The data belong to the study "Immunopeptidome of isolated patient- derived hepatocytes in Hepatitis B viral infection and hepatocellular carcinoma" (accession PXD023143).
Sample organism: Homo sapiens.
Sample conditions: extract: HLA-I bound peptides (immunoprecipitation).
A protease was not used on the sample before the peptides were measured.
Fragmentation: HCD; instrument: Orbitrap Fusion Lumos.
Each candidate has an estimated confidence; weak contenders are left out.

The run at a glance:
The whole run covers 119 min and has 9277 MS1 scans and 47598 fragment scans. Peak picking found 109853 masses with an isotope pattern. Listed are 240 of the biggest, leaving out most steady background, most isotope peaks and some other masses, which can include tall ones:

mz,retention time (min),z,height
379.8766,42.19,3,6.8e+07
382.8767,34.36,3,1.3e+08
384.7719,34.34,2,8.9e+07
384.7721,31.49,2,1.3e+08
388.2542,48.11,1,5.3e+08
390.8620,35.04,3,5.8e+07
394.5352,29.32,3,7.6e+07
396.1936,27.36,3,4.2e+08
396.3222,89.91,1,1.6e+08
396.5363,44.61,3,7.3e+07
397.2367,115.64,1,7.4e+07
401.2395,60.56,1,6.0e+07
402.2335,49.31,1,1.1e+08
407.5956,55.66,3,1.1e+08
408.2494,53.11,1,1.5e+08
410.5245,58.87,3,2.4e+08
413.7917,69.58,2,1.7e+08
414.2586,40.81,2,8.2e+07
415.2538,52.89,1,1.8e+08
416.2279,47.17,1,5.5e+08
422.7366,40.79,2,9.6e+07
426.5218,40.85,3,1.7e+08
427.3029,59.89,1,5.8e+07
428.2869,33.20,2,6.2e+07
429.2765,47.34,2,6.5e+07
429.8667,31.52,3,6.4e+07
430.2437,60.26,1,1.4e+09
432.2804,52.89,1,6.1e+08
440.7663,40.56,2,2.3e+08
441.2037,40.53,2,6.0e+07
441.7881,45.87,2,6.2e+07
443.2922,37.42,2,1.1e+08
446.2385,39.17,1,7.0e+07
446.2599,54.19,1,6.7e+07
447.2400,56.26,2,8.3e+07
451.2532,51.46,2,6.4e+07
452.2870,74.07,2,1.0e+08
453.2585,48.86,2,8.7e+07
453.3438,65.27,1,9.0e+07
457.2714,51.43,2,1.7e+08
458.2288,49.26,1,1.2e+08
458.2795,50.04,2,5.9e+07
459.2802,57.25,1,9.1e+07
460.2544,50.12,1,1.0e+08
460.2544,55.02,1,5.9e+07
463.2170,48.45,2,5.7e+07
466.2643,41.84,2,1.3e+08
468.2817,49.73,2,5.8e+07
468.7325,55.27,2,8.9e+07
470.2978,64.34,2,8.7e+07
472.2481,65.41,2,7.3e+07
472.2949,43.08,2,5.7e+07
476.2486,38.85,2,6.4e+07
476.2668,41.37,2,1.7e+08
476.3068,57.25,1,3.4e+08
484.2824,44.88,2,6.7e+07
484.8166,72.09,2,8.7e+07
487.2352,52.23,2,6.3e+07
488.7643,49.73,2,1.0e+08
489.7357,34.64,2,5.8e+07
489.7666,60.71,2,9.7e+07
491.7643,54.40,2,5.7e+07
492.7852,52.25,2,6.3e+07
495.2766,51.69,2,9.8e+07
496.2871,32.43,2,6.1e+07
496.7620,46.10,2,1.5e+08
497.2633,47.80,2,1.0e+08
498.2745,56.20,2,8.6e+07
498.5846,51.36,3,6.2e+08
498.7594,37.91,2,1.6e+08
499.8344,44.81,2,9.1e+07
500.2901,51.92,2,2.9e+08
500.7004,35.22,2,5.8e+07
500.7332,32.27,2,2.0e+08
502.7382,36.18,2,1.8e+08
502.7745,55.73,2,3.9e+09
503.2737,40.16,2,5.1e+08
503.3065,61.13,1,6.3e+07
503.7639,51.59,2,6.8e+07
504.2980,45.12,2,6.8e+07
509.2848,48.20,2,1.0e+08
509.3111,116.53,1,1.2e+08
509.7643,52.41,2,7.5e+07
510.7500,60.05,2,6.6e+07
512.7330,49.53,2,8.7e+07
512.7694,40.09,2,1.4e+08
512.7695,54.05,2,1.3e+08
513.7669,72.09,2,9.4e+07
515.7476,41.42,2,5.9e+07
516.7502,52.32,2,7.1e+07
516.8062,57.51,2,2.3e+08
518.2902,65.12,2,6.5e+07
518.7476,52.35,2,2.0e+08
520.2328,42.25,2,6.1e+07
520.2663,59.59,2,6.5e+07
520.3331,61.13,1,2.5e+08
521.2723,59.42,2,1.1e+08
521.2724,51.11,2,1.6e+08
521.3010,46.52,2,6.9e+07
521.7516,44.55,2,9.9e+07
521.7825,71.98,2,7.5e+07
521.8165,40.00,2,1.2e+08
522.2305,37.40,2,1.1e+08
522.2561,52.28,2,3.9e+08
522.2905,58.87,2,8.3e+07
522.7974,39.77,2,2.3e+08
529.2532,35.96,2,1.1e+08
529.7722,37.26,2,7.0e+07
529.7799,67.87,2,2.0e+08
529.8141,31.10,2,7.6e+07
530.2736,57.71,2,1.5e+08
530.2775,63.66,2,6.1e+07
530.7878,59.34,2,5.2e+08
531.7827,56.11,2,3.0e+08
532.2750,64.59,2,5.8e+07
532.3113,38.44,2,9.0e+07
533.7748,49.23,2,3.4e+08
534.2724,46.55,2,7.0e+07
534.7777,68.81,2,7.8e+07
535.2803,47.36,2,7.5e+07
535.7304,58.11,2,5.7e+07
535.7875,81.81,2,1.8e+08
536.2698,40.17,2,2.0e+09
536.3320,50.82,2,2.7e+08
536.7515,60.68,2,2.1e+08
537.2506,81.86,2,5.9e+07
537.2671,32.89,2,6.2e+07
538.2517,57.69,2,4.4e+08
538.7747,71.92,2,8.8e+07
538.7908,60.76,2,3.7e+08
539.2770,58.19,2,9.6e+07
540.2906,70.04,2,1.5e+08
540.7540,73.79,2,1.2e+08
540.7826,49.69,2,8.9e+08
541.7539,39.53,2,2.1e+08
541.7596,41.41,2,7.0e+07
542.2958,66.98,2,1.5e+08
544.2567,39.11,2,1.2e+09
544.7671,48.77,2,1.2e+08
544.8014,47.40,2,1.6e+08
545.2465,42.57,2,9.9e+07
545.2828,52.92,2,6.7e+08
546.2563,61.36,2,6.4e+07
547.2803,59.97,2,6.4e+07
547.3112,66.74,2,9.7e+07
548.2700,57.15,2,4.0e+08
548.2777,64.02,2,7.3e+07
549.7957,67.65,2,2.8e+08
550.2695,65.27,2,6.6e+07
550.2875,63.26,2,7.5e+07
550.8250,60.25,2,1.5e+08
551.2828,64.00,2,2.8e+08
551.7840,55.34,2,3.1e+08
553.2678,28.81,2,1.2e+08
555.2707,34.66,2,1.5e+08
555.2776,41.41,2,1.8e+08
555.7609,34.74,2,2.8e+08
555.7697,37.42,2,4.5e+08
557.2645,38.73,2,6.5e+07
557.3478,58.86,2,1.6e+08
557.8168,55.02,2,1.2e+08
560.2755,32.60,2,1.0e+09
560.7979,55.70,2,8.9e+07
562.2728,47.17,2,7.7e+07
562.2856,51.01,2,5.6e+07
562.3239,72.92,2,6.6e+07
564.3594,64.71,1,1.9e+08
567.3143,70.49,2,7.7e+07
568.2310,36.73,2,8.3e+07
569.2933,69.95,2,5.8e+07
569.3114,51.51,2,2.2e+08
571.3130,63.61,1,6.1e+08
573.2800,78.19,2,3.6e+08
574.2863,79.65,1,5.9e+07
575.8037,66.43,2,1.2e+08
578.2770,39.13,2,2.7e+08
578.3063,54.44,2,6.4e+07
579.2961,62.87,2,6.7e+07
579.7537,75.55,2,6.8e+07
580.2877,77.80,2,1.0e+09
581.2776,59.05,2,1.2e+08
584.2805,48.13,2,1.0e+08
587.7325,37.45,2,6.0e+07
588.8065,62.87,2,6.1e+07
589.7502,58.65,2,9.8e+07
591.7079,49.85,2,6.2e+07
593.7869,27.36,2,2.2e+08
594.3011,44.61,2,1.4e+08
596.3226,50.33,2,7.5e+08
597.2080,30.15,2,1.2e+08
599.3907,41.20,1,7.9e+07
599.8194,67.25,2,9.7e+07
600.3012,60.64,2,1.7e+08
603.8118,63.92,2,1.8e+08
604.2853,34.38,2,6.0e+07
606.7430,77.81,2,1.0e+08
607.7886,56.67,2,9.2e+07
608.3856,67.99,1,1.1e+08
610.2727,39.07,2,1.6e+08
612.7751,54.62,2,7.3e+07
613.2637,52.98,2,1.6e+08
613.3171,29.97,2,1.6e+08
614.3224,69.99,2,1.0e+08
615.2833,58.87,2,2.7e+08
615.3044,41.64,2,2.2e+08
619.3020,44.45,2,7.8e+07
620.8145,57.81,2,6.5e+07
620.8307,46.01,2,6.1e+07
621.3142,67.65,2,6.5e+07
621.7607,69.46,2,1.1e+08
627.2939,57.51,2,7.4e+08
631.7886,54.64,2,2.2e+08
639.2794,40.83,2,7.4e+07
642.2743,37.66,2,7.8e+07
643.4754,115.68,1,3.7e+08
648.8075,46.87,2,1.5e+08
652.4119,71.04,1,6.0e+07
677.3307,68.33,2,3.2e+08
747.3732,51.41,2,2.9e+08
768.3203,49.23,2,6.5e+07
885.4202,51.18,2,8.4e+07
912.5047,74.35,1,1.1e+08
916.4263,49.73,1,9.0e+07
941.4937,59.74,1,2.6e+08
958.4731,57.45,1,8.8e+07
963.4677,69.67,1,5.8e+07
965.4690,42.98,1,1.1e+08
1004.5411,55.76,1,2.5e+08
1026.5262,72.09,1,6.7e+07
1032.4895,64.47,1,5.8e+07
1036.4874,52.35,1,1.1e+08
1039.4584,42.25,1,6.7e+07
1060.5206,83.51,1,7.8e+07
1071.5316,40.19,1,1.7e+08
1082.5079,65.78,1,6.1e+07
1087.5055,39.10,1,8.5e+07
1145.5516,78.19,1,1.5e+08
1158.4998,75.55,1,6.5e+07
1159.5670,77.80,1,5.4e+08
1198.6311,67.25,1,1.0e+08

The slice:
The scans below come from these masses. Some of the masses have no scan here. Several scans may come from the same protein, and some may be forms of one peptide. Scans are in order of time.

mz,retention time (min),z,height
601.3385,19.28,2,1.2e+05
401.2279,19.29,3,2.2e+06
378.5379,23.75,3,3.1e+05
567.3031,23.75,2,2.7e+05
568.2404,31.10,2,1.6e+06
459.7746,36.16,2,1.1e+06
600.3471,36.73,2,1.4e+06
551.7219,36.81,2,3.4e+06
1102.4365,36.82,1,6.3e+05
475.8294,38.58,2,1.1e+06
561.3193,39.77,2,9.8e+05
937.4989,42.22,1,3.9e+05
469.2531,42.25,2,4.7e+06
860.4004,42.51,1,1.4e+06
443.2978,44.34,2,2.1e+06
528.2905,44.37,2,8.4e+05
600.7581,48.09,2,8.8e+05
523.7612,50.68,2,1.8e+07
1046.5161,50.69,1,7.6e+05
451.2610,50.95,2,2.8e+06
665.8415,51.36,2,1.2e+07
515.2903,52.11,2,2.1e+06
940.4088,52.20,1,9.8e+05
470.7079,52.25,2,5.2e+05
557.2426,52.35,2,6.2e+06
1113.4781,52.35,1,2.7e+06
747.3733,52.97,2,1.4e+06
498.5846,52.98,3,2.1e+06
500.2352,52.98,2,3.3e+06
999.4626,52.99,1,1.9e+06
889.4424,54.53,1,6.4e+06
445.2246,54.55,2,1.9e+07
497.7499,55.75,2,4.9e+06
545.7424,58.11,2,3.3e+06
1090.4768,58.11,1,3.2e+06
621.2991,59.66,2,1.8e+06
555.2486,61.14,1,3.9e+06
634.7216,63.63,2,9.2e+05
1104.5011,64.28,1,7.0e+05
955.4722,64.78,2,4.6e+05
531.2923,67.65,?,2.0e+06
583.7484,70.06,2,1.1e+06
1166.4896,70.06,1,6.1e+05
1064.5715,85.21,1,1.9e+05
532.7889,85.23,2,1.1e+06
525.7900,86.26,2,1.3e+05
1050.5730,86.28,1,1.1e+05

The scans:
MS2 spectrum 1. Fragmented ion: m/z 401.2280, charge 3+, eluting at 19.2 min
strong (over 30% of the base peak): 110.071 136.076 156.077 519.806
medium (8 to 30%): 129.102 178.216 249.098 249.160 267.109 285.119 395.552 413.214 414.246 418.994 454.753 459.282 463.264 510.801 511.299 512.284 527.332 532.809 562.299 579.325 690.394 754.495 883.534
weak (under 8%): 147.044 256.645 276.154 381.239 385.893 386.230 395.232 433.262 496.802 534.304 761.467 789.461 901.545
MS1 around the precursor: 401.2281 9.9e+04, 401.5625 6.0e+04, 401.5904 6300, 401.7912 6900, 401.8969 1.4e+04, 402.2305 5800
Fragment matches: 156.077 y1 +H, 285.119 y2 +E, 413.214 y3 +K, 512.284 y4 +V, 256.645 y4++, 463.264 y7++ +REK, 519.806 y8++ +I, 562.299 b4, 690.394 b5 +K, 789.461 b6 +V, 395.232 b6++, 459.282 b7++ +K, 267.109 y2-H2O, 454.753 y7-NH3++, 510.801 y8-H2O++, 386.230 b6-H2O++, 249.160 a2, 534.304 a4, 761.467 a6, 395.552 precursor-NH3+++, 414.246 int. REK, 527.332 int. IREK, 110.071 imm. H, 136.076 imm. Y, 511.299 y8-H2O++ iso1
First choice: YIREKVKEH
Estimated confidence: very strong, 99%
Could also be: none in contention
Source protein: Cytochrome P450 2C8 (CYP2C8, P10632)

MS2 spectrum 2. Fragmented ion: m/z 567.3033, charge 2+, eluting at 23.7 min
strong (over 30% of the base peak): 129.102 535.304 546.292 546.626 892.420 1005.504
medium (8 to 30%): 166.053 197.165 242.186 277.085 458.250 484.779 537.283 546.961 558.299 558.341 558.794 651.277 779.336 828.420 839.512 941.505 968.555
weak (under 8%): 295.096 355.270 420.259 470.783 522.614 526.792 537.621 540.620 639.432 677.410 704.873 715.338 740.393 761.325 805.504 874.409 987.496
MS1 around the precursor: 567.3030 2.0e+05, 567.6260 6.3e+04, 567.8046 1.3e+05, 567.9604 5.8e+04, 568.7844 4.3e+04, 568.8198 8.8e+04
Fragment matches: 166.053 y1 +M(ox), 295.096 y2 +E, 651.277 y5 +RAE, 779.336 y6 +Q, 892.420 y7 +I, 1005.504 y8 +L, 242.186 b2 +KL, 355.270 b3 +I, 639.432 b5 +QR, 839.512 b7 +AE, 420.259 b7++, 968.555 b8 +E, 484.779 b8++, 277.085 y2-H2O, 715.338 y6-CH4SO, 761.325 y6-H2O, 828.420 y7-CH4SO, 874.409 y7-H2O, 941.505 y8-CH4SO, 987.496 y8-H2O, 535.304 precursor-CH4SO++, 558.299 precursor-H2O++, 558.794 precursor-NH3++
First choice: KLIQRAEEM(ox)
Estimated confidence: very strong, 99%
Could also be: none in contention
Source protein: E3 SUMO-protein ligase RanBP2 (RANBP2, P49792) (or a close relative)

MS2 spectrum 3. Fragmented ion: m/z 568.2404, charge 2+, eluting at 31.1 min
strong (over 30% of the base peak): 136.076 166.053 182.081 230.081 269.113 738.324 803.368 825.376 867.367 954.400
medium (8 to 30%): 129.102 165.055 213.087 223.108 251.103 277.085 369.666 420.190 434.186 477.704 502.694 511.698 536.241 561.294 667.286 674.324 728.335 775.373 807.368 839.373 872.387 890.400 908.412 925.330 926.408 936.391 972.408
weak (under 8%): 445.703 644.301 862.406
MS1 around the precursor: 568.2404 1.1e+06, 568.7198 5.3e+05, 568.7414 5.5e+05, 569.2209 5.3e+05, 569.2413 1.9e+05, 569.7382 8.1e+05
Fragment matches: 182.081 y1 +Y, 269.113 y2 +S, 825.376 y7, 972.408 y8 +M(ox), 667.286 b5, 738.324 b6 +A, 369.666 b6++, 867.367 b7 +E, 434.186 b7++, 954.400 b8 +S, 477.704 b8++, 251.103 y2-H2O, 807.368 y7-H2O, 908.412 y8-CH4SO, 674.324 b6-CH4SO, 803.368 b7-CH4SO, 890.400 b8-CH4SO, 936.391 b8-H2O, 839.373 a7, 926.408 a8, 536.241 precursor-CH4SO++, 277.085 int. M(ox)E, 136.076 imm. Y
First choice: YM(ox)ERAAESY
Estimated confidence: very strong, 99%
Could also be: none in contention
Source protein: General transcription factor 3C polypeptide 3 (GTF3C3, Q9Y5Q9)

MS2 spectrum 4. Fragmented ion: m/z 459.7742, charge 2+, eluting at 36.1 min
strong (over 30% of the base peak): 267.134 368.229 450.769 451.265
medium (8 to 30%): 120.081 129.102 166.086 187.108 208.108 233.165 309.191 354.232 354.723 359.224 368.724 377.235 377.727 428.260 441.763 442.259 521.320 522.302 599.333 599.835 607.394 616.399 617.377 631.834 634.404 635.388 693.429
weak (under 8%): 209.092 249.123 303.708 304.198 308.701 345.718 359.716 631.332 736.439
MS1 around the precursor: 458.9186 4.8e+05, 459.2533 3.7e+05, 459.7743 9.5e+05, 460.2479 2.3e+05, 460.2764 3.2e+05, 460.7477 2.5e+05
Fragment matches: 166.086 y1 +F, 267.134 y2 +T, 693.429 y6, 377.235 b7++, 249.123 y2-H2O, 208.108 b2-H2O, 209.092 b2-NH3, 521.320 b5-H2O, 522.302 b5-NH3, 634.404 b6-H2O, 635.388 b6-NH3, 736.439 b7-NH3, 368.229 b7-H2O++, 368.724 b7-NH3++, 450.769 precursor-H2O++, 451.265 precursor-NH3++, 120.081 imm. F
First choice: QPKGKITF
Estimated confidence: strong, 90%
Could also be: none in contention
Source protein: 26S proteasome non-ATPase regulatory subunit 4 (PSMD4, P55036) (or a close relative)

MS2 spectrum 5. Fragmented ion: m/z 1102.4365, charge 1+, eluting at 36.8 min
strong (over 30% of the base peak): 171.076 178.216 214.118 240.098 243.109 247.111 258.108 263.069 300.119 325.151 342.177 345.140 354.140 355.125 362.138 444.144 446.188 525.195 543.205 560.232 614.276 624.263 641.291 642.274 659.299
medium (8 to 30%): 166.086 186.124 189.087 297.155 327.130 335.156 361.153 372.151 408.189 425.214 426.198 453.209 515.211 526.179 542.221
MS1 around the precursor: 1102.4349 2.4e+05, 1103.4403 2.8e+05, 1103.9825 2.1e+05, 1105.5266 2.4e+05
Fragment matches: 444.144 y3 +M(ox)DY, 189.087 b2 +TS, 446.188 b4 +EQ, 560.232 b5 +N, 659.299 b6 +V, 542.221 b5-H2O, 641.291 b6-H2O, 642.274 b6-NH3, 327.130 int. SEQ-H2O, 342.177 int. QNV, 345.140 int. SEQ, 354.140 int. EQN-H2O, 361.153 int. NVM(ox), 362.138 int. VM(ox)D, 372.151 int. EQN
First choice: TSEQNVM(ox)DY
Estimated confidence: very strong, 99%
Could also be: none in contention
Source protein: Uncharacterized protein C3orf38 (C3orf38, Q5JPI3)

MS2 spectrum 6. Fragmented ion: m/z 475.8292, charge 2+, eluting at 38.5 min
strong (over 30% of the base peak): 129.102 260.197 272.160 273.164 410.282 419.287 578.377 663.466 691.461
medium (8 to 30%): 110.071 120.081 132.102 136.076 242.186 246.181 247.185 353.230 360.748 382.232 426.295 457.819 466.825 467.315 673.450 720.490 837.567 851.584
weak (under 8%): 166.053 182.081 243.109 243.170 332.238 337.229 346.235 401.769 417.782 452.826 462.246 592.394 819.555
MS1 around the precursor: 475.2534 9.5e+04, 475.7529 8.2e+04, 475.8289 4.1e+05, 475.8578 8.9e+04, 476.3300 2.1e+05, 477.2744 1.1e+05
Fragment matches: 132.102 y1 +L, 260.197 y2 +K, 851.584 y7, 426.295 y7++, 353.230 b3 +VPR, 578.377 b5 +PK, 691.461 b6 +I, 346.235 b6++, 819.555 b7 +K, 410.282 b7++, 242.186 y2-H2O, 243.170 y2-NH3, 417.782 y7-NH3++, 673.450 b6-H2O, 337.229 b6-H2O++, 401.769 b7-NH3++, 663.466 a6, 466.825 precursor-H2O++, 467.315 precursor-NH3++, 592.394 int. PRPKI, 720.490 int. PRPKIK
First choice: VPRPKIKL
Estimated confidence: very strong, 98%
Could also be: none in contention
Source protein: E3 SUMO-protein ligase RanBP2 (RANBP2, P49792) (or a close relative)

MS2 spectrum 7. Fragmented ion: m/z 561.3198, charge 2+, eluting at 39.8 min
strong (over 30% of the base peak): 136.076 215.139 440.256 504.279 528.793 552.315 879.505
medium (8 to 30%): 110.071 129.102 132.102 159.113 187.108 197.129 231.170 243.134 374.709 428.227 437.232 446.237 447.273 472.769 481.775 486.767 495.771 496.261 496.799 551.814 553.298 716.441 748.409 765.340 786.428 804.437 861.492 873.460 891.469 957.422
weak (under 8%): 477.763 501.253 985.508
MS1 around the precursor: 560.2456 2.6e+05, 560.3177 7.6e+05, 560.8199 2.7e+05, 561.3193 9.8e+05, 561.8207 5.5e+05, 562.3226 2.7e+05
Fragment matches: 132.102 y1 +L, 231.170 y2 +V, 716.441 y6, 879.505 y7 +Y, 440.256 y7++, 496.799 y8++ +I, 243.134 b2 +EI, 804.437 b6, 891.469 b7 +S, 446.237 b7++, 495.771 b8++ +V, 861.492 y7-H2O, 786.428 b6-H2O, 873.460 b7-H2O, 437.232 b7-H2O++, 486.767 b8-H2O++, 215.139 a2, 552.315 precursor-H2O++, 159.113 int. SV-CO, 187.108 int. SV, 136.076 imm. Y
First choice: EIYNRKSVL
Estimated confidence: very strong, 99%
Could also be: none in contention
Source protein: Serine-protein kinase ATM (ATM, Q13315)

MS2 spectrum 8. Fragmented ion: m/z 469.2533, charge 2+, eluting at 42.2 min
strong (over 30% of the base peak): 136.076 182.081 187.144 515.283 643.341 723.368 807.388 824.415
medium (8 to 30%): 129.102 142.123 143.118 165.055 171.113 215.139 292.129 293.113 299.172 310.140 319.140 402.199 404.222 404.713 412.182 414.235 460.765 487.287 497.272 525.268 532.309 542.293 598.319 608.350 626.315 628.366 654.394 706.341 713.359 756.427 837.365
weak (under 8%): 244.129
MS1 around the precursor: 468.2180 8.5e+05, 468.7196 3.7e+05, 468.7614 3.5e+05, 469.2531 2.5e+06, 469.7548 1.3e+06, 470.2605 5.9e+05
Fragment matches: 182.081 y1 +Y, 310.140 y2 +Q, 723.368 y6, 824.415 y7 +T, 215.139 b2 +IT, 515.283 b5 +DKG, 628.366 b6 +L, 756.427 b7 +Q, 292.129 y2-H2O, 293.113 y2-NH3, 706.341 y6-NH3, 807.388 y7-NH3, 497.272 b5-H2O, 187.144 a2, 487.287 a5, 143.118 int. GL-CO, 171.113 int. GL, 244.129 int. DK, 299.172 int. GLQ, 402.199 int. TDKG, 414.235 int. DKGL, 136.076 imm. Y
First choice: ITDKGLQY
Estimated confidence: very strong, 99%
Could also be: none in contention
Source protein: Lipopolysaccharide-binding protein (LBP, P18428)

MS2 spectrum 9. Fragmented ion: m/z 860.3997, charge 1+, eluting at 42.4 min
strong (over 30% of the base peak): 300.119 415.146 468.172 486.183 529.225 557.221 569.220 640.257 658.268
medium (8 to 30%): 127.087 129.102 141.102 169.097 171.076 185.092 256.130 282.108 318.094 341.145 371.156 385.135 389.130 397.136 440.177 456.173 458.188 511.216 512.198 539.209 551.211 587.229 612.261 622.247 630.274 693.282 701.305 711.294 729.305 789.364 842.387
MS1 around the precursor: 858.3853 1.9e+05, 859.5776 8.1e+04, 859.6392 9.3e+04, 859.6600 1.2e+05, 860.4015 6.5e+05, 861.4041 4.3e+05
Fragment matches: 789.364 y8, 169.097 b2 +AP, 256.130 b3 +S, 371.156 b4 +D, 486.183 b5 +D, 557.221 b6 +A, 658.268 b7 +T, 729.305 b8 +A, 468.172 b5-H2O, 539.209 b6-H2O, 640.257 b7-H2O, 711.294 b8-H2O, 141.102 a2, 458.188 a5, 529.225 a6, 630.274 a7, 842.387 precursor-H2O, 185.092 int. PS, 282.108 int. PSD-H2O, 300.119 int. PSD, 318.094 int. SDD, 389.130 int. SDDA, 415.146 int. PSDD, 587.229 int. PSDDAT
First choice: APSDDATAL
Estimated confidence: very strong, 99%
Could also be: none in contention
Source protein: Glutathione peroxidase 1 (GPX1, P07203)

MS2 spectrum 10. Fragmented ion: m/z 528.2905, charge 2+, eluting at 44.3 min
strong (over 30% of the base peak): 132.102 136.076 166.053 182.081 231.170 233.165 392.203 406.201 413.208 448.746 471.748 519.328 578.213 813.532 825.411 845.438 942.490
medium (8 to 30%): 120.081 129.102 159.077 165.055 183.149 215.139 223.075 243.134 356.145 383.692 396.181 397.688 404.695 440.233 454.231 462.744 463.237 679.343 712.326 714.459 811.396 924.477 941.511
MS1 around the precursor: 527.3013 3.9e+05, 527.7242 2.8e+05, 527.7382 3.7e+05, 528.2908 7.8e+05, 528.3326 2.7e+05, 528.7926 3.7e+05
Fragment matches: 132.102 y1 +L, 231.170 y2 +V, 845.438 y7, 942.490 y8 +P, 471.748 y8++, 825.411 b7, 413.208 b7++, 924.477 b8 +V, 462.744 b8++, 463.237 y8-NH3++, 679.343 b6-H2O, 404.695 b7-NH3++, 454.231 b8-NH3++, 183.149 a2, 712.326 int. PDKNEQ
First choice: LPDKNEQVL
Estimated confidence: very strong, 99%
Could also be: none in contention
Source protein: DNA excision repair protein ERCC-6 (ERCC6, Q03468)

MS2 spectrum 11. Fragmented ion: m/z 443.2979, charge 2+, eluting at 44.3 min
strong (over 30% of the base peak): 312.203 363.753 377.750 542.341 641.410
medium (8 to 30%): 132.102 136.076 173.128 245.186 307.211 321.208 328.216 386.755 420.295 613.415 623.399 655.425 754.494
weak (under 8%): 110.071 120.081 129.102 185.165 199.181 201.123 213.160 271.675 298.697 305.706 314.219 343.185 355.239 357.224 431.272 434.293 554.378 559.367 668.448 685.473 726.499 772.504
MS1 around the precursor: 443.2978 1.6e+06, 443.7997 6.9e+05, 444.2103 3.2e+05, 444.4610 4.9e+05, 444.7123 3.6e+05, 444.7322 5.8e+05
Fragment matches: 132.102 y1 +L, 245.186 y2 +L, 685.473 y6, 201.123 b2 +SL, 357.224 b3 +R, 542.341 b5 +GK, 271.675 b5++, 641.410 b6 +V, 321.208 b6++, 754.494 b7 +L, 377.750 b7++, 668.448 y6-NH3, 623.399 b6-H2O, 312.203 b6-H2O++, 173.128 a2, 613.415 a6, 726.499 a7, 434.293 precursor-H2O++, 185.165 int. VL-CO, 213.160 int. VL
First choice: SLRGKVLL
Estimated confidence: moderate, 80%
Could also be: none in contention
Source protein: Glutathione peroxidase 1 (GPX1, P07203), if the peptide is right

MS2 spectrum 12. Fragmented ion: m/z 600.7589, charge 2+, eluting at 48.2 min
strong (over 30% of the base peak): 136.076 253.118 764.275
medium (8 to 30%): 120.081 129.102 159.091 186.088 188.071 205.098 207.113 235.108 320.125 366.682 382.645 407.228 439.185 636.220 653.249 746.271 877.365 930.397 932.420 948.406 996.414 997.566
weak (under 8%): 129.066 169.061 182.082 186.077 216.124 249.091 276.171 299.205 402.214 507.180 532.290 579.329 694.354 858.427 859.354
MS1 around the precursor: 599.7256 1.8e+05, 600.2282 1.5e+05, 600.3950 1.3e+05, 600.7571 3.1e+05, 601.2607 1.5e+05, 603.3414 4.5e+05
Fragment matches: 253.118 y2 +YA, 694.354 y6, 249.091 b2 +M(ox)T, 507.180 b4 +EE, 636.220 b5 +E, 764.275 b6 +Q, 877.365 b7 +I, 948.406 b8 +A, 235.108 y2-H2O, 746.271 b6-H2O, 859.354 b7-H2O, 930.397 b8-H2O, 136.076 imm. Y
First choice: M(ox)TEEEQIAYA
Estimated confidence: strong, 95%
Could also be: none in contention
Source protein: 26S proteasome non-ATPase regulatory subunit 4 (PSMD4, P55036)

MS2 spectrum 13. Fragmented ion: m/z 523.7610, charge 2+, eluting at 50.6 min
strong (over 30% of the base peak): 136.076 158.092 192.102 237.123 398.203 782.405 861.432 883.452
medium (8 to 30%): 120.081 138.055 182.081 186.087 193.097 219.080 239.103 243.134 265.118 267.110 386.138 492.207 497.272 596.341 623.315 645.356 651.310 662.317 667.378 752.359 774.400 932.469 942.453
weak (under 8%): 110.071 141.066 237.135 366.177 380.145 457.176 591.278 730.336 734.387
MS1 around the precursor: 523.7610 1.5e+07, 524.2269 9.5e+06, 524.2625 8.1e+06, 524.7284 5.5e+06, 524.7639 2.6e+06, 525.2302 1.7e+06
Fragment matches: 398.203 y3 +HEI, 497.272 y4 +V, 596.341 y5 +V, 667.378 y6 +A, 782.405 y7 +D, 883.452 y8 +T, 265.118 b2 +YT, 380.145 b3 +D, 243.134 y2-H2O, 237.123 a2, 237.135 int. VH, 267.110 int. HE, 366.177 int. VHE, 110.071 imm. H, 136.076 imm. Y
First choice: YTDAVVHEI
Estimated confidence: very strong, 99%
Could also be: none in contention
Source protein: Cytochrome P450 2C8 (CYP2C8, P10632) (or a close relative)
Probable second peptide in the scan: FSEQVAM(ox)GY, charge 2, m/z 524.23; its peaks: 182.081 y1, 239.103 y2, 386.138 y3, 457.176 y4, 492.207 b4, 591.278 b5, 662.317 b6

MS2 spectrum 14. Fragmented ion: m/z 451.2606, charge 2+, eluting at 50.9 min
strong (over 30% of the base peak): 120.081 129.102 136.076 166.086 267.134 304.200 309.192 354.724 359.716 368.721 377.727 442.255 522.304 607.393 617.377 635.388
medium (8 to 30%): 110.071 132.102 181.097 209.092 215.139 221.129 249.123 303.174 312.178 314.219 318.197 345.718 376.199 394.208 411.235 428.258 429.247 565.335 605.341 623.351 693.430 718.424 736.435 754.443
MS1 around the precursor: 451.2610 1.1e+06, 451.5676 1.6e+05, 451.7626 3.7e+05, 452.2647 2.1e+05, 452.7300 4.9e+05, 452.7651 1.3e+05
Against scan 4, the neutral mass is about 17.03 Da lighter. Shared peaks include scan 4's y1, y2 and y6. Shifted by that mass, divided by the ion's charge: scan 4's b7++ to 368.721.
Fragment matches: 166.086 y1 +F, 267.134 y2 +T, 565.335 y5 +GKI, 693.430 y6 +K, 209.092 b2 +(pyro)-QP, 394.208 b4 +KG, 522.304 b5 +K, 635.388 b6 +I, 318.197 b6++, 736.435 b7 +T, 368.721 b7++, 249.123 y2-H2O, 376.199 b4-H2O, 617.377 b6-H2O, 718.424 b7-H2O, 359.716 b7-H2O++, 181.097 a2, 309.192 a3, 607.393 a6, 442.255 precursor-H2O++, 215.139 int. IT, 314.219 int. KGK, 120.081 imm. F
First choice: (pyro)-QPKGKITF
Estimated confidence: very strong, 99%
Could also be: none in contention
Source protein: 26S proteasome non-ATPase regulatory subunit 4 (PSMD4, P55036) (or a close relative)

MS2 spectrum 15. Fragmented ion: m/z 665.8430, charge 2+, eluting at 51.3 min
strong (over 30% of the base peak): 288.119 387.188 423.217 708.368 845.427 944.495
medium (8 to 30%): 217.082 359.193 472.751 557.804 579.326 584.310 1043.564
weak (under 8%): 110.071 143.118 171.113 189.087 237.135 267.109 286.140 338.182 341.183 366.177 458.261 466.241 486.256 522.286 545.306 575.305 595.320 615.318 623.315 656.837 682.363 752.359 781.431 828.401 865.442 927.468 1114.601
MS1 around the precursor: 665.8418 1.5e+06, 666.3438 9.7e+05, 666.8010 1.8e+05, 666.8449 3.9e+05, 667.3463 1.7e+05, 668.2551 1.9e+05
Fragment matches: 338.182 y2 +RY, 466.241 y3 +Q, 579.326 y4 +I, 708.368 y5 +E, 845.427 y6 +H, 423.217 y6++, 944.495 y7 +V, 472.751 y7++, 1043.564 y8 +V, 522.286 y8++, 1114.601 y9 +A, 557.804 y9++, 615.318 y10++ +D, 217.082 b2 +TD, 288.119 b3 +A, 387.188 b4 +V, 486.256 b5 +V, 623.315 b6 +H, 752.359 b7 +E, 865.442 b8 +I, 575.305 b10++ +QR, 828.401 y6-NH3, 927.468 y7-NH3, 189.087 a2, 359.193 a4, 458.261 a5, 595.320 a6, 656.837 precursor-H2O++, 143.118 int. AV-CO, 171.113 int. AV, 237.135 int. VH, 267.109 int. HE, 286.140 int. DAV, 366.177 int. VHE, 110.071 imm. H
First choice: TDAVVHEIQRY
Estimated confidence: very strong, 99%
Could also be: none in contention
Source protein: Cytochrome P450 2C8 (CYP2C8, P10632) (or a close relative)

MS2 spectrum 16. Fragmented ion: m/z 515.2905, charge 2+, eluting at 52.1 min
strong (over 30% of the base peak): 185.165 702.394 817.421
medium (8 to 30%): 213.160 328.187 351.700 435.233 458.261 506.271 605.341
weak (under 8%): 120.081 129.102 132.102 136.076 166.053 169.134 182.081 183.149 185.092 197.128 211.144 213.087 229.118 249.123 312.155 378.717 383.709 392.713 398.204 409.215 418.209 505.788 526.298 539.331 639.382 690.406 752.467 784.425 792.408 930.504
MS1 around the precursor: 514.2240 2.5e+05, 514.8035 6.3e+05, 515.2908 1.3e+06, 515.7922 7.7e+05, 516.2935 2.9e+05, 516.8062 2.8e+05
Fragment matches: 182.081 y1 +Y, 435.233 y3 +PR, 506.271 y4 +A, 605.341 y5 +V, 702.394 y6 +P, 351.700 y6++, 817.421 y7 +D, 409.215 y7++, 930.504 y8 +I, 213.160 b2 +VI, 328.187 b3 +D, 418.209 y3-NH3, 185.165 a2, 169.134 int. PV-CO, 185.092 int. DP-CO, 197.128 int. PV, 213.087 int. DP, 229.118 int. ID, 312.155 int. DPV, 136.076 imm. Y
First choice: VIDPVAPRY
Estimated confidence: very strong, 99%
Could also be: none in contention
Source protein: Bifunctional glutamate/proline--tRNA ligase (EPRS1, P07814)

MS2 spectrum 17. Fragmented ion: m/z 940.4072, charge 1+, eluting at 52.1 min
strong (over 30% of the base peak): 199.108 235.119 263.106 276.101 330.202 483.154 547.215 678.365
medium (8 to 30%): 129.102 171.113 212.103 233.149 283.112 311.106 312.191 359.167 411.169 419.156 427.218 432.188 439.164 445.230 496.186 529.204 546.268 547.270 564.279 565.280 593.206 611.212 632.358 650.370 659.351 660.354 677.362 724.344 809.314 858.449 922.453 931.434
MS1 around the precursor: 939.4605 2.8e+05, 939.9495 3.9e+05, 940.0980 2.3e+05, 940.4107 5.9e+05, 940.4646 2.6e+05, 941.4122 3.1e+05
Fragment matches: 233.149 y2 +TL, 330.202 y3 +P, 445.230 y4 +D, 276.101 b3 +GAM(ox), 439.164 b4 +Y, 496.186 b5 +G, 611.212 b6 +D, 809.314 b8 +PT, 312.191 y3-H2O, 427.218 y4-H2O, 212.103 b3-CH4SO, 432.188 b5-CH4SO, 547.215 b6-CH4SO, 593.206 b6-H2O, 411.169 a4, 483.154 int. M(ox)YGD
First choice: GAM(ox)YGDPTL
Estimated confidence: very strong, 99%
Could also be: none in contention
Source protein: Queuine tRNA-ribosyltransferase catalytic subunit 1 (QTRT1, Q9BXR0)

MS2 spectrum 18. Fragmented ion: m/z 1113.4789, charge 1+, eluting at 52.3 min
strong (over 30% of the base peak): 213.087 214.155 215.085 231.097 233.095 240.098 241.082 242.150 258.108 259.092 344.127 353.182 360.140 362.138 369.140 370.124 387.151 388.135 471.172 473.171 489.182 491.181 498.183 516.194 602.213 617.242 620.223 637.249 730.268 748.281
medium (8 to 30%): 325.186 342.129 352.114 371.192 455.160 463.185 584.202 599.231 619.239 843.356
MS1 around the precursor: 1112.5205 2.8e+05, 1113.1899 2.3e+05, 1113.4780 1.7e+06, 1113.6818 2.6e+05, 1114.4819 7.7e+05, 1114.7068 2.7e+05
Fragment matches: 233.095 b2 +MT, 362.138 b3 +E, 491.181 b4 +E, 620.223 b5 +E, 748.281 b6 +Q, 473.171 b4-H2O, 602.213 b5-H2O, 730.268 b6-H2O, 843.356 b7-H2O, 463.185 a4, 342.129 int. TEE-H2O, 353.182 int. EQI-H2O, 360.140 int. TEE, 369.140 int. EEQ-H2O, 370.124 int. EEE-H2O, 371.192 int. EQI, 387.151 int. EEQ, 388.135 int. EEE, 489.182 int. TEEE, 516.194 int. EEEQ
First choice: MTEEEQIAY
Estimated confidence: very strong, 99%
Could also be: none in contention
Source protein: 26S proteasome non-ATPase regulatory subunit 4 (PSMD4, P55036)

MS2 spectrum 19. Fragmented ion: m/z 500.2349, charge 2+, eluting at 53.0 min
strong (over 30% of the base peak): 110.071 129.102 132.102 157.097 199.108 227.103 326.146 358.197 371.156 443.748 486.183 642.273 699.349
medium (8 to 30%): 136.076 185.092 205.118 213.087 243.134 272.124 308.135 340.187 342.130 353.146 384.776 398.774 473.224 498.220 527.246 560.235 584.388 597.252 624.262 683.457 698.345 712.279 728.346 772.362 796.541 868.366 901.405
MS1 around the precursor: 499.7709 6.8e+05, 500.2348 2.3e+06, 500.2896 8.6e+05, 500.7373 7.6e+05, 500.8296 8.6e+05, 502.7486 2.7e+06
Fragment matches: 132.102 y1 +L, 358.197 y3 +PE, 473.224 y4 +D, 728.346 y7 +PSA, 157.097 b2 +GV, 272.124 b3 +D, 527.246 b6 +PSA, 642.273 b7 +D, 868.366 b9 +PE, 243.134 y2-H2O, 340.187 y3-H2O, 624.262 b7-H2O, 129.102 a2, 185.092 int. PS, 199.108 int. PE-CO, 213.087 int. DP, 227.103 int. PE, 342.130 int. DPE, 371.156 int. DPSA, 597.252 int. PSADPE
First choice: GVDPSADPEL
Estimated confidence: very strong, 99%
Could also be: none in contention
Source protein: 26S proteasome non-ATPase regulatory subunit 4 (PSMD4, P55036) (or a close relative)

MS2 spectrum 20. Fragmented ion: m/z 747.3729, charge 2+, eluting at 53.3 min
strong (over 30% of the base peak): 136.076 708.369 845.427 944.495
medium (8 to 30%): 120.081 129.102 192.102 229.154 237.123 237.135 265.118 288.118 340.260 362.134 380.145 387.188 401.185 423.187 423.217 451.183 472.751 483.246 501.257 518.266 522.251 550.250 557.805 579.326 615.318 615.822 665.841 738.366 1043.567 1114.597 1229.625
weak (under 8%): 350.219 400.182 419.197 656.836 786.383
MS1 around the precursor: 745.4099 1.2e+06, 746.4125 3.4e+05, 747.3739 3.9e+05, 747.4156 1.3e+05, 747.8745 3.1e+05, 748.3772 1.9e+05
Relative to scan 15, this peptide measures about 163.06 Da heavier. The peaks in common include that scan's y6, y6++, y7, y7++, y8, y9, y9++ and y10++. Shifted by that mass, divided by the ion's charge: that scan's b2 to 380.145 (b3 here), b3 to 451.183 (b4 here), b4 to 550.250 (b5 here), b6 to 786.383 (b7 here), b10++ to 656.836 (b11++ here).
Fragment matches: 579.326 y4, 708.369 y5 +E, 845.427 y6 +H, 423.217 y6++, 944.495 y7 +V, 472.751 y7++, 1043.567 y8 +V, 1114.597 y9 +A, 557.805 y9++, 1229.625 y10 +D, 615.318 y10++, 665.841 y11++ +T, 265.118 b2 +YT, 380.145 b3 +D, 451.183 b4 +A, 550.250 b5 +V, 786.383 b7 +VH, 656.836 b11++, 362.134 b3-H2O, 237.123 a2, 423.187 a4, 738.366 precursor-H2O++, 237.135 int. VH, 288.118 int. TDA, 387.188 int. TDAV, 136.076 imm. Y, 615.822 y10++ iso1
First choice: YTDAVVHEIQRY
Estimated confidence: very strong, 99%
Could also be: none in contention
Source protein: Cytochrome P450 2C8 (CYP2C8, P10632) (or a close relative)

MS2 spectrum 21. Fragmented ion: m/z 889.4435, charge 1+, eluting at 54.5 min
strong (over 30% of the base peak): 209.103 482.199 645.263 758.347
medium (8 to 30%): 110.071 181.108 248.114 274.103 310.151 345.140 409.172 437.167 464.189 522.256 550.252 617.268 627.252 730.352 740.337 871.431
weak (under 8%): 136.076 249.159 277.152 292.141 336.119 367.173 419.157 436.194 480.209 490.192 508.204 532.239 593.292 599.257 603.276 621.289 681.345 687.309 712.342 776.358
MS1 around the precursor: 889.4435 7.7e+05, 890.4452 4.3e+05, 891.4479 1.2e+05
Fragment matches: 681.345 y6, 209.103 b2 +HA, 310.151 b3 +T, 367.173 b4 +G, 482.199 b5 +D, 645.263 b6 +Y, 758.347 b7 +L, 464.189 b5-H2O, 627.252 b6-H2O, 740.337 b7-H2O, 181.108 a2, 617.268 a6, 730.352 a7, 871.431 precursor-H2O, 249.159 int. YL-CO, 274.103 int. TGD, 277.152 int. YL, 336.119 int. GDY, 345.140 int. ATGD, 437.167 int. TGDY, 110.071 imm. H, 136.076 imm. Y
First choice: HATGDYLL
Estimated confidence: very strong, 99%
Could also be: none in contention
Source protein: Pre-mRNA-processing factor 19 (PRPF19, Q9UMS4)

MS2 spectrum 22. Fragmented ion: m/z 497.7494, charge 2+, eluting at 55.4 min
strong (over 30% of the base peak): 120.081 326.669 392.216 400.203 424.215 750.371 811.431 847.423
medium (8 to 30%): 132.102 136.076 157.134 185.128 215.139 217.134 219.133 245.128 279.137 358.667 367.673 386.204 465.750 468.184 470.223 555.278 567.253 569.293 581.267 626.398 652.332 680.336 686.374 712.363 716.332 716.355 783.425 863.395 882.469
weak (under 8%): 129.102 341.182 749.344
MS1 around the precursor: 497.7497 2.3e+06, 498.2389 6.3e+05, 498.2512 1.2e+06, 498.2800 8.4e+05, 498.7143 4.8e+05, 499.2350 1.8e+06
Fragment matches: 132.102 y1 +L, 279.137 y2 +M(ox), 750.371 y6, 847.423 y7 +P, 424.215 y7++, 245.128 b2 +FP, 716.355 b6, 863.395 b7 +M(ox), 215.139 y2-CH4SO, 686.374 y6-CH4SO, 783.425 y7-CH4SO, 392.216 y7-CH4SO++, 217.134 a2, 465.750 precursor-CH4SO++, 341.182 int. PDK, 470.223 int. PDKE, 569.293 int. PDKEV, 716.332 int. PDKEVM(ox), 120.081 imm. F
First choice: FPDKEVM(ox)L
Estimated confidence: very strong, 99%
Could also be: none in contention
Source protein: Delta(3,5)-Delta(2,4)-dienoyl-CoA isomerase, mitochondrial (ECH1, Q13011)

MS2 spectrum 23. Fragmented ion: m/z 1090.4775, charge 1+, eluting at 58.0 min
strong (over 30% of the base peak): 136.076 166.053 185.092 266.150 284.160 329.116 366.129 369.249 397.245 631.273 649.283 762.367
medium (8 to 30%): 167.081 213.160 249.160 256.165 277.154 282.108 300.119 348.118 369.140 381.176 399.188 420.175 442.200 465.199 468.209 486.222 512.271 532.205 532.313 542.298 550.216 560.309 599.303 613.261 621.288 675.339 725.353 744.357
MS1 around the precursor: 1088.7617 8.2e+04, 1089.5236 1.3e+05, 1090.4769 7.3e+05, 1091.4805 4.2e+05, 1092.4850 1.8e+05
Fragment matches: 166.053 y1 +M(ox), 329.116 y2 +Y, 442.200 y3 +L, 725.353 y6 +PSV, 366.129 b3 +YSD, 550.216 b5 +PS, 649.283 b6 +V, 762.367 b7 +L, 532.205 b5-H2O, 631.273 b6-H2O, 744.357 b7-H2O, 621.288 a6, 266.150 int. PSV-H2O, 282.108 int. SDP-H2O, 284.160 int. PSV, 300.119 int. SDP, 397.245 int. PSVL, 399.188 int. DPSV, 560.309 int. PSVLY, 136.076 imm. Y
First choice: YSDPSVLYM(ox)
Estimated confidence: very strong, 99%
Could also be: none in contention
Source protein: Histone deacetylase 4 (HDAC4, P56524)

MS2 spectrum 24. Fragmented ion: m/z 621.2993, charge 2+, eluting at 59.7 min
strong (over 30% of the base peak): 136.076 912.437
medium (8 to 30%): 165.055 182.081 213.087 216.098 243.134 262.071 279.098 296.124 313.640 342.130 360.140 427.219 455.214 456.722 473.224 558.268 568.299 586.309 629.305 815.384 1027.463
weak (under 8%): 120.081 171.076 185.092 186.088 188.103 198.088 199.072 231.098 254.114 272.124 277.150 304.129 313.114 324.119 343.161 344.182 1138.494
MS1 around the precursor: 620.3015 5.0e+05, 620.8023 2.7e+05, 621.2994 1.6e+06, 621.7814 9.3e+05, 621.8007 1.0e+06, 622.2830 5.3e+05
Fragment matches: 182.081 y1 +Y, 296.124 y2 +N, 231.098 b2 +ET, 360.140 b3 +E, 473.224 b4 +L, 586.309 b5 +I, 279.098 y2-NH3, 213.087 b2-H2O, 342.130 b3-H2O, 455.214 b4-H2O, 568.299 b5-H2O, 344.182 int. TEL, 136.076 imm. Y
First choice: ETELISTTANY
Estimated confidence: very strong, 99%
Could also be: none in contention
Source protein: Protein Red (IK, Q13123)
Probable second peptide in the scan: NTDPWAGYRY, charge 2, m/z 621.78; its peaks: 216.098 b2, 558.268 y4, 629.305 y5, 815.384 y6, 912.437 y7, 1027.463 y8

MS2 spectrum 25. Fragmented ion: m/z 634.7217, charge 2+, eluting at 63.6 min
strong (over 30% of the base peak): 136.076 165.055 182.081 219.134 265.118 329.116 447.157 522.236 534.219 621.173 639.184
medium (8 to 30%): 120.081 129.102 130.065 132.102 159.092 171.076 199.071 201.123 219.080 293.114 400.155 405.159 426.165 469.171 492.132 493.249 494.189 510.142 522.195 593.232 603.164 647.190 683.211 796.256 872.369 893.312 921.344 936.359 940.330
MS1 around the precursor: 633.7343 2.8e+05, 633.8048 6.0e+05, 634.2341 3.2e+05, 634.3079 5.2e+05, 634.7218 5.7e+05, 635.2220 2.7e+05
Fragment matches: none
First choice: not identified

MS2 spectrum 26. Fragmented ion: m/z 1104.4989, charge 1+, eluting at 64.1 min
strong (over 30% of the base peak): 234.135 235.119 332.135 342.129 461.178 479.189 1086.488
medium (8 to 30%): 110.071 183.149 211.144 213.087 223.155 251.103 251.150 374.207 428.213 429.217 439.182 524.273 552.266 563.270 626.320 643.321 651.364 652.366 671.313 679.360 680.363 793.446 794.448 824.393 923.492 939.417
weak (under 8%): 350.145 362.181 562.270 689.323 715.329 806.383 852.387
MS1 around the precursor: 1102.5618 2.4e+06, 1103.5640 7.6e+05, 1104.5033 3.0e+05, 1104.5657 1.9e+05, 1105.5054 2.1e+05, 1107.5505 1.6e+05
Fragment matches: 626.320 y5, 235.119 b2 +HP, 350.145 b3 +D, 479.189 b4 +E, 689.323 b6 +PL, 852.387 b7 +Y, 939.417 b8 +S, 461.178 b4-H2O, 671.313 b6-H2O, 824.393 a7, 1086.488 precursor-H2O, 342.129 int. PDE, 374.207 int. PLY, 439.182 int. PDEP, 552.266 int. PDEPL, 715.329 int. PDEPLY, 110.071 imm. H
First choice: HPDEPLYSF
Estimated confidence: very strong, 99%
Could also be: none in contention
Source protein: General transcription factor 3C polypeptide 3 (GTF3C3, Q9Y5Q9)

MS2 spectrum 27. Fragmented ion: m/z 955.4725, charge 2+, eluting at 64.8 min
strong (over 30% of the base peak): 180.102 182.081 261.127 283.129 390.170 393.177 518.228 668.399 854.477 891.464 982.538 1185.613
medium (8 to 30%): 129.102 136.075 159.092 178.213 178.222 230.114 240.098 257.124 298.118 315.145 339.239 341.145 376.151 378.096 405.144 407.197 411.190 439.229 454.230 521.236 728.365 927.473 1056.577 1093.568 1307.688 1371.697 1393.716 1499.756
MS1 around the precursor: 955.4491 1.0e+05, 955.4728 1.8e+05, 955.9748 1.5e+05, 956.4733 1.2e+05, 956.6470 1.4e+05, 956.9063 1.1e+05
Fragment matches: 182.081 y1 +Y, 283.129 y2 +T, 411.190 y3 +Q, 261.127 b2 +LM(ox), 390.170 b3 +E, 518.228 b4 +Q, 728.365 b6 +PI, 1056.577 b9 +KVT, 1185.613 b10 +E, 1371.697 b11 +W, 1499.756 b12 +Q, 393.177 y3-H2O, 521.236 y4-H2O, 454.230 b4-CH4SO, 230.114 int. QT, 257.124 int. QQ, 315.145 int. WQ, 339.239 int. PIK, 405.144 int. M(ox)EQ, 668.399 int. PIKVTE, 136.075 imm. Y, 159.092 imm. W
First choice: LM(ox)EQPIKVTEWQQTY
Estimated confidence: very strong, 99%
Could also be: none in contention
Source protein: Junction plakoglobin (JUP, P14923)

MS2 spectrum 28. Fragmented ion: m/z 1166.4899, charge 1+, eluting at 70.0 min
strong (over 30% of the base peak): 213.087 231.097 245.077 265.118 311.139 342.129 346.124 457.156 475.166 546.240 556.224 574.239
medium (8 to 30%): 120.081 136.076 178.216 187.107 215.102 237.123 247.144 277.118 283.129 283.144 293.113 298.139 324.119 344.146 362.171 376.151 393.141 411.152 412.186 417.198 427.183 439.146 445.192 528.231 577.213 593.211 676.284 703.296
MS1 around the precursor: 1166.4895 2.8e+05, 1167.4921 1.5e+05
Fragment matches: 283.129 y2 +TY, 231.097 b2 +ET, 475.166 b4 +ED, 574.239 b5 +V, 265.118 y2-H2O, 457.156 b4-H2O, 556.224 b5-H2O, 703.296 b6-H2O, 546.240 a5, 344.146 int. EDV, 346.124 int. TED, 362.171 int. DVF, 412.186 int. FYT, 445.192 int. TEDV, 120.081 imm. F, 136.076 imm. Y
First choice: ETEDVFYTY
Estimated confidence: very strong, 99%
Could also be: none in contention
Source protein: Tyrosine-protein phosphatase non-receptor type 3 (PTPN3, P26045)

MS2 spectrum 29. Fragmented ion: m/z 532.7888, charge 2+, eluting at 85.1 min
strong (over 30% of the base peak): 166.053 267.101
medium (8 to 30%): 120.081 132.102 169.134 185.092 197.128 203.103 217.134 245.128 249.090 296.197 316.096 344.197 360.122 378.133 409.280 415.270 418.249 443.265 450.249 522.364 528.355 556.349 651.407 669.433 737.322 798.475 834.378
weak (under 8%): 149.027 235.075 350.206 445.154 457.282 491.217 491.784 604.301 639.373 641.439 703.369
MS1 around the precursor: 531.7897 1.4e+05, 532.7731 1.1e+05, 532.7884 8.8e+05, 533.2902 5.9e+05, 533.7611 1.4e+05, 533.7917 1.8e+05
Fragment matches: 166.053 y1 +M(ox), 267.101 y2 +T, 245.128 b2 +FP, 344.197 b3 +V, 443.265 b4 +V, 556.349 b5 +L, 669.433 b6 +L, 798.475 b7 +E, 203.103 y2-CH4SO, 249.090 y2-H2O, 378.133 y3-H2O, 491.217 y4-H2O, 604.301 y5-H2O, 703.369 y6-H2O, 217.134 a2, 415.270 a4, 528.355 a5, 641.439 a6, 169.134 int. PV-CO, 197.128 int. PV, 296.197 int. PVV, 409.280 int. PVVL, 522.364 int. PVVLL, 651.407 int. PVVLLE, 120.081 imm. F
First choice: FPVVLLETM(ox)
Estimated confidence: very strong, 99%
Could also be: none in contention
Source protein: Homeobox-containing protein 1 (HMBOX1, Q6NT76)

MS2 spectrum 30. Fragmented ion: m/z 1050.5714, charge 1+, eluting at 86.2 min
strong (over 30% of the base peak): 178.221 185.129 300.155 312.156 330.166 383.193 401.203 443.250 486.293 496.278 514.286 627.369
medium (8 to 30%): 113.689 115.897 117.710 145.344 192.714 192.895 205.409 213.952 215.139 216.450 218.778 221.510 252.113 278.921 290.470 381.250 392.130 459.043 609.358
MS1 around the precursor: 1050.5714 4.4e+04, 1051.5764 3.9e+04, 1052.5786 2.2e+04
Fragment matches: 185.129 b2 +AL, 300.155 b3 +D, 401.203 b4 +T, 514.286 b5 +L, 627.369 b6 +I, 383.193 b4-H2O, 496.278 b5-H2O, 609.358 b6-H2O, 486.293 a5, 215.139 int. TL, 312.156 int. LDT-H2O, 330.166 int. LDT, 443.250 int. LDTL
First choice: ALDTLIIEY
Estimated confidence: strong, 95%
Could also be: none in contention
Source protein: Histone-lysine N-methyltransferase SETD5 (SETD5, Q9C0A6)

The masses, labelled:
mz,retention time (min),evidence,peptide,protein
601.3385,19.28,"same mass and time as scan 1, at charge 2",YIREKVKEH,CYP2C8
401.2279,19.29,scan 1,YIREKVKEH,CYP2C8
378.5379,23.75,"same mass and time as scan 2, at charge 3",KLIQRAEEM(ox),RANBP2 (or a close relative)
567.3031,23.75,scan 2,KLIQRAEEM(ox),RANBP2 (or a close relative)
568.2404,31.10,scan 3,YM(ox)ERAAESY,GTF3C3
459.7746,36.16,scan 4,QPKGKITF,PSMD4 (or a close relative)
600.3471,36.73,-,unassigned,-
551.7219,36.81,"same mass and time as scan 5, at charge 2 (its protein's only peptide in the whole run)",TSEQNVM(ox)DY,C3orf38 (rests on one peptide)
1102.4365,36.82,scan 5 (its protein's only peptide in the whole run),TSEQNVM(ox)DY,C3orf38 (rests on one peptide)
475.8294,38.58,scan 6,VPRPKIKL,RANBP2 (or a close relative)
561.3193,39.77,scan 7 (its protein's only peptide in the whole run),EIYNRKSVL,ATM (rests on one peptide)
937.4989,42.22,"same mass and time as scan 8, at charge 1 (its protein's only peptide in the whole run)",ITDKGLQY,LBP (rests on one peptide)
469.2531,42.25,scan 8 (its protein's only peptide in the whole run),ITDKGLQY,LBP (rests on one peptide)
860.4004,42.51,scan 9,APSDDATAL,GPX1
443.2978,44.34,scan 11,SLRGKVLL (uncertain),"GPX1, if the peptide is right"
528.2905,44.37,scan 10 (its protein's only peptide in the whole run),LPDKNEQVL,ERCC6 (rests on one peptide)
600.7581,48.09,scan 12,M(ox)TEEEQIAYA,PSMD4
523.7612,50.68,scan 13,YTDAVVHEI,CYP2C8 (or a close relative)
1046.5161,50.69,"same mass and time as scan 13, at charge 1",YTDAVVHEI,CYP2C8 (or a close relative)
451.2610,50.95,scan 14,(pyro)-QPKGKITF,PSMD4 (or a close relative)
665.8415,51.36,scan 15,TDAVVHEIQRY,CYP2C8 (or a close relative)
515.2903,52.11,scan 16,VIDPVAPRY,EPRS1
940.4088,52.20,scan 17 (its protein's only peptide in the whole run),GAM(ox)YGDPTL,QTRT1 (rests on one peptide)
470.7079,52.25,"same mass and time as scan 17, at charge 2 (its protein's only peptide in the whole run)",GAM(ox)YGDPTL,QTRT1 (rests on one peptide)
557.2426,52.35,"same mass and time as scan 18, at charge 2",MTEEEQIAY,PSMD4
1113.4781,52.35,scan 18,MTEEEQIAY,PSMD4
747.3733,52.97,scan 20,YTDAVVHEIQRY,CYP2C8 (or a close relative)
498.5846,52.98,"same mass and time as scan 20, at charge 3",YTDAVVHEIQRY,CYP2C8 (or a close relative)
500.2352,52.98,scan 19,GVDPSADPEL,PSMD4 (or a close relative)
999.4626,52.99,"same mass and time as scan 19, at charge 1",GVDPSADPEL,PSMD4 (or a close relative)
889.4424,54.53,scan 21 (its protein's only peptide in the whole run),HATGDYLL,PRPF19 (rests on one peptide)
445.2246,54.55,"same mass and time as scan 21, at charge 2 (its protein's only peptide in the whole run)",HATGDYLL,PRPF19 (rests on one peptide)
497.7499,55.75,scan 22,FPDKEVM(ox)L,ECH1
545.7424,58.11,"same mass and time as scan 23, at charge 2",YSDPSVLYM(ox),HDAC4
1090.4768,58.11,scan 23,YSDPSVLYM(ox),HDAC4
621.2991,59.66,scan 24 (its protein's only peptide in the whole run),ETELISTTANY,IK (rests on one peptide)
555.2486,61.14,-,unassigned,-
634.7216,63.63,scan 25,unassigned,-
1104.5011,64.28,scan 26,HPDEPLYSF,GTF3C3
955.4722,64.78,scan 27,LM(ox)EQPIKVTEWQQTY,JUP
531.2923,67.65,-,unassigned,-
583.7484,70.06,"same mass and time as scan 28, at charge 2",ETEDVFYTY,PTPN3
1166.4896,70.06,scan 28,ETEDVFYTY,PTPN3
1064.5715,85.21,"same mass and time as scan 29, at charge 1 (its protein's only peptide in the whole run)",FPVVLLETM(ox),HMBOX1 (rests on one peptide)
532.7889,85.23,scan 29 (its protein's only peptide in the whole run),FPVVLLETM(ox),HMBOX1 (rests on one peptide)
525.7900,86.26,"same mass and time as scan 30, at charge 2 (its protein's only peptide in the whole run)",ALDTLIIEY,SETD5 (rests on one peptide)
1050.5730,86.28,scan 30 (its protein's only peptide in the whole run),ALDTLIIEY,SETD5 (rests on one peptide)

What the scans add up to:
- Scans 1, 13, 15 and 20: 4 peptides of Cytochrome P450 2C8 (CYP2C8, P10632). These scans cover residues 243-251 and 347-358 of its 490 residues. 3 of the peptides could also come from a close relative.
- Scans 2 and 6: 2 peptides of E3 SUMO-protein ligase RanBP2 (RANBP2, P49792). These scans cover residues 326-333 and 2165-2173 of its 3224 residues. Each could also come from a close relative.
- Scans 3 and 26: 2 peptides of General transcription factor 3C polypeptide 3 (GTF3C3, Q9Y5Q9). These scans cover residues 471-479 and 763-771 of its 886 residues.
- Scans 4, 12, 14, 18 and 19: 4 peptides of 26S proteasome non-ATPase regulatory subunit 4 (PSMD4, P55036). These scans cover residues 79-86, 207-216 and 281-290 of its 377 residues. 2 of the peptides could also come from a close relative.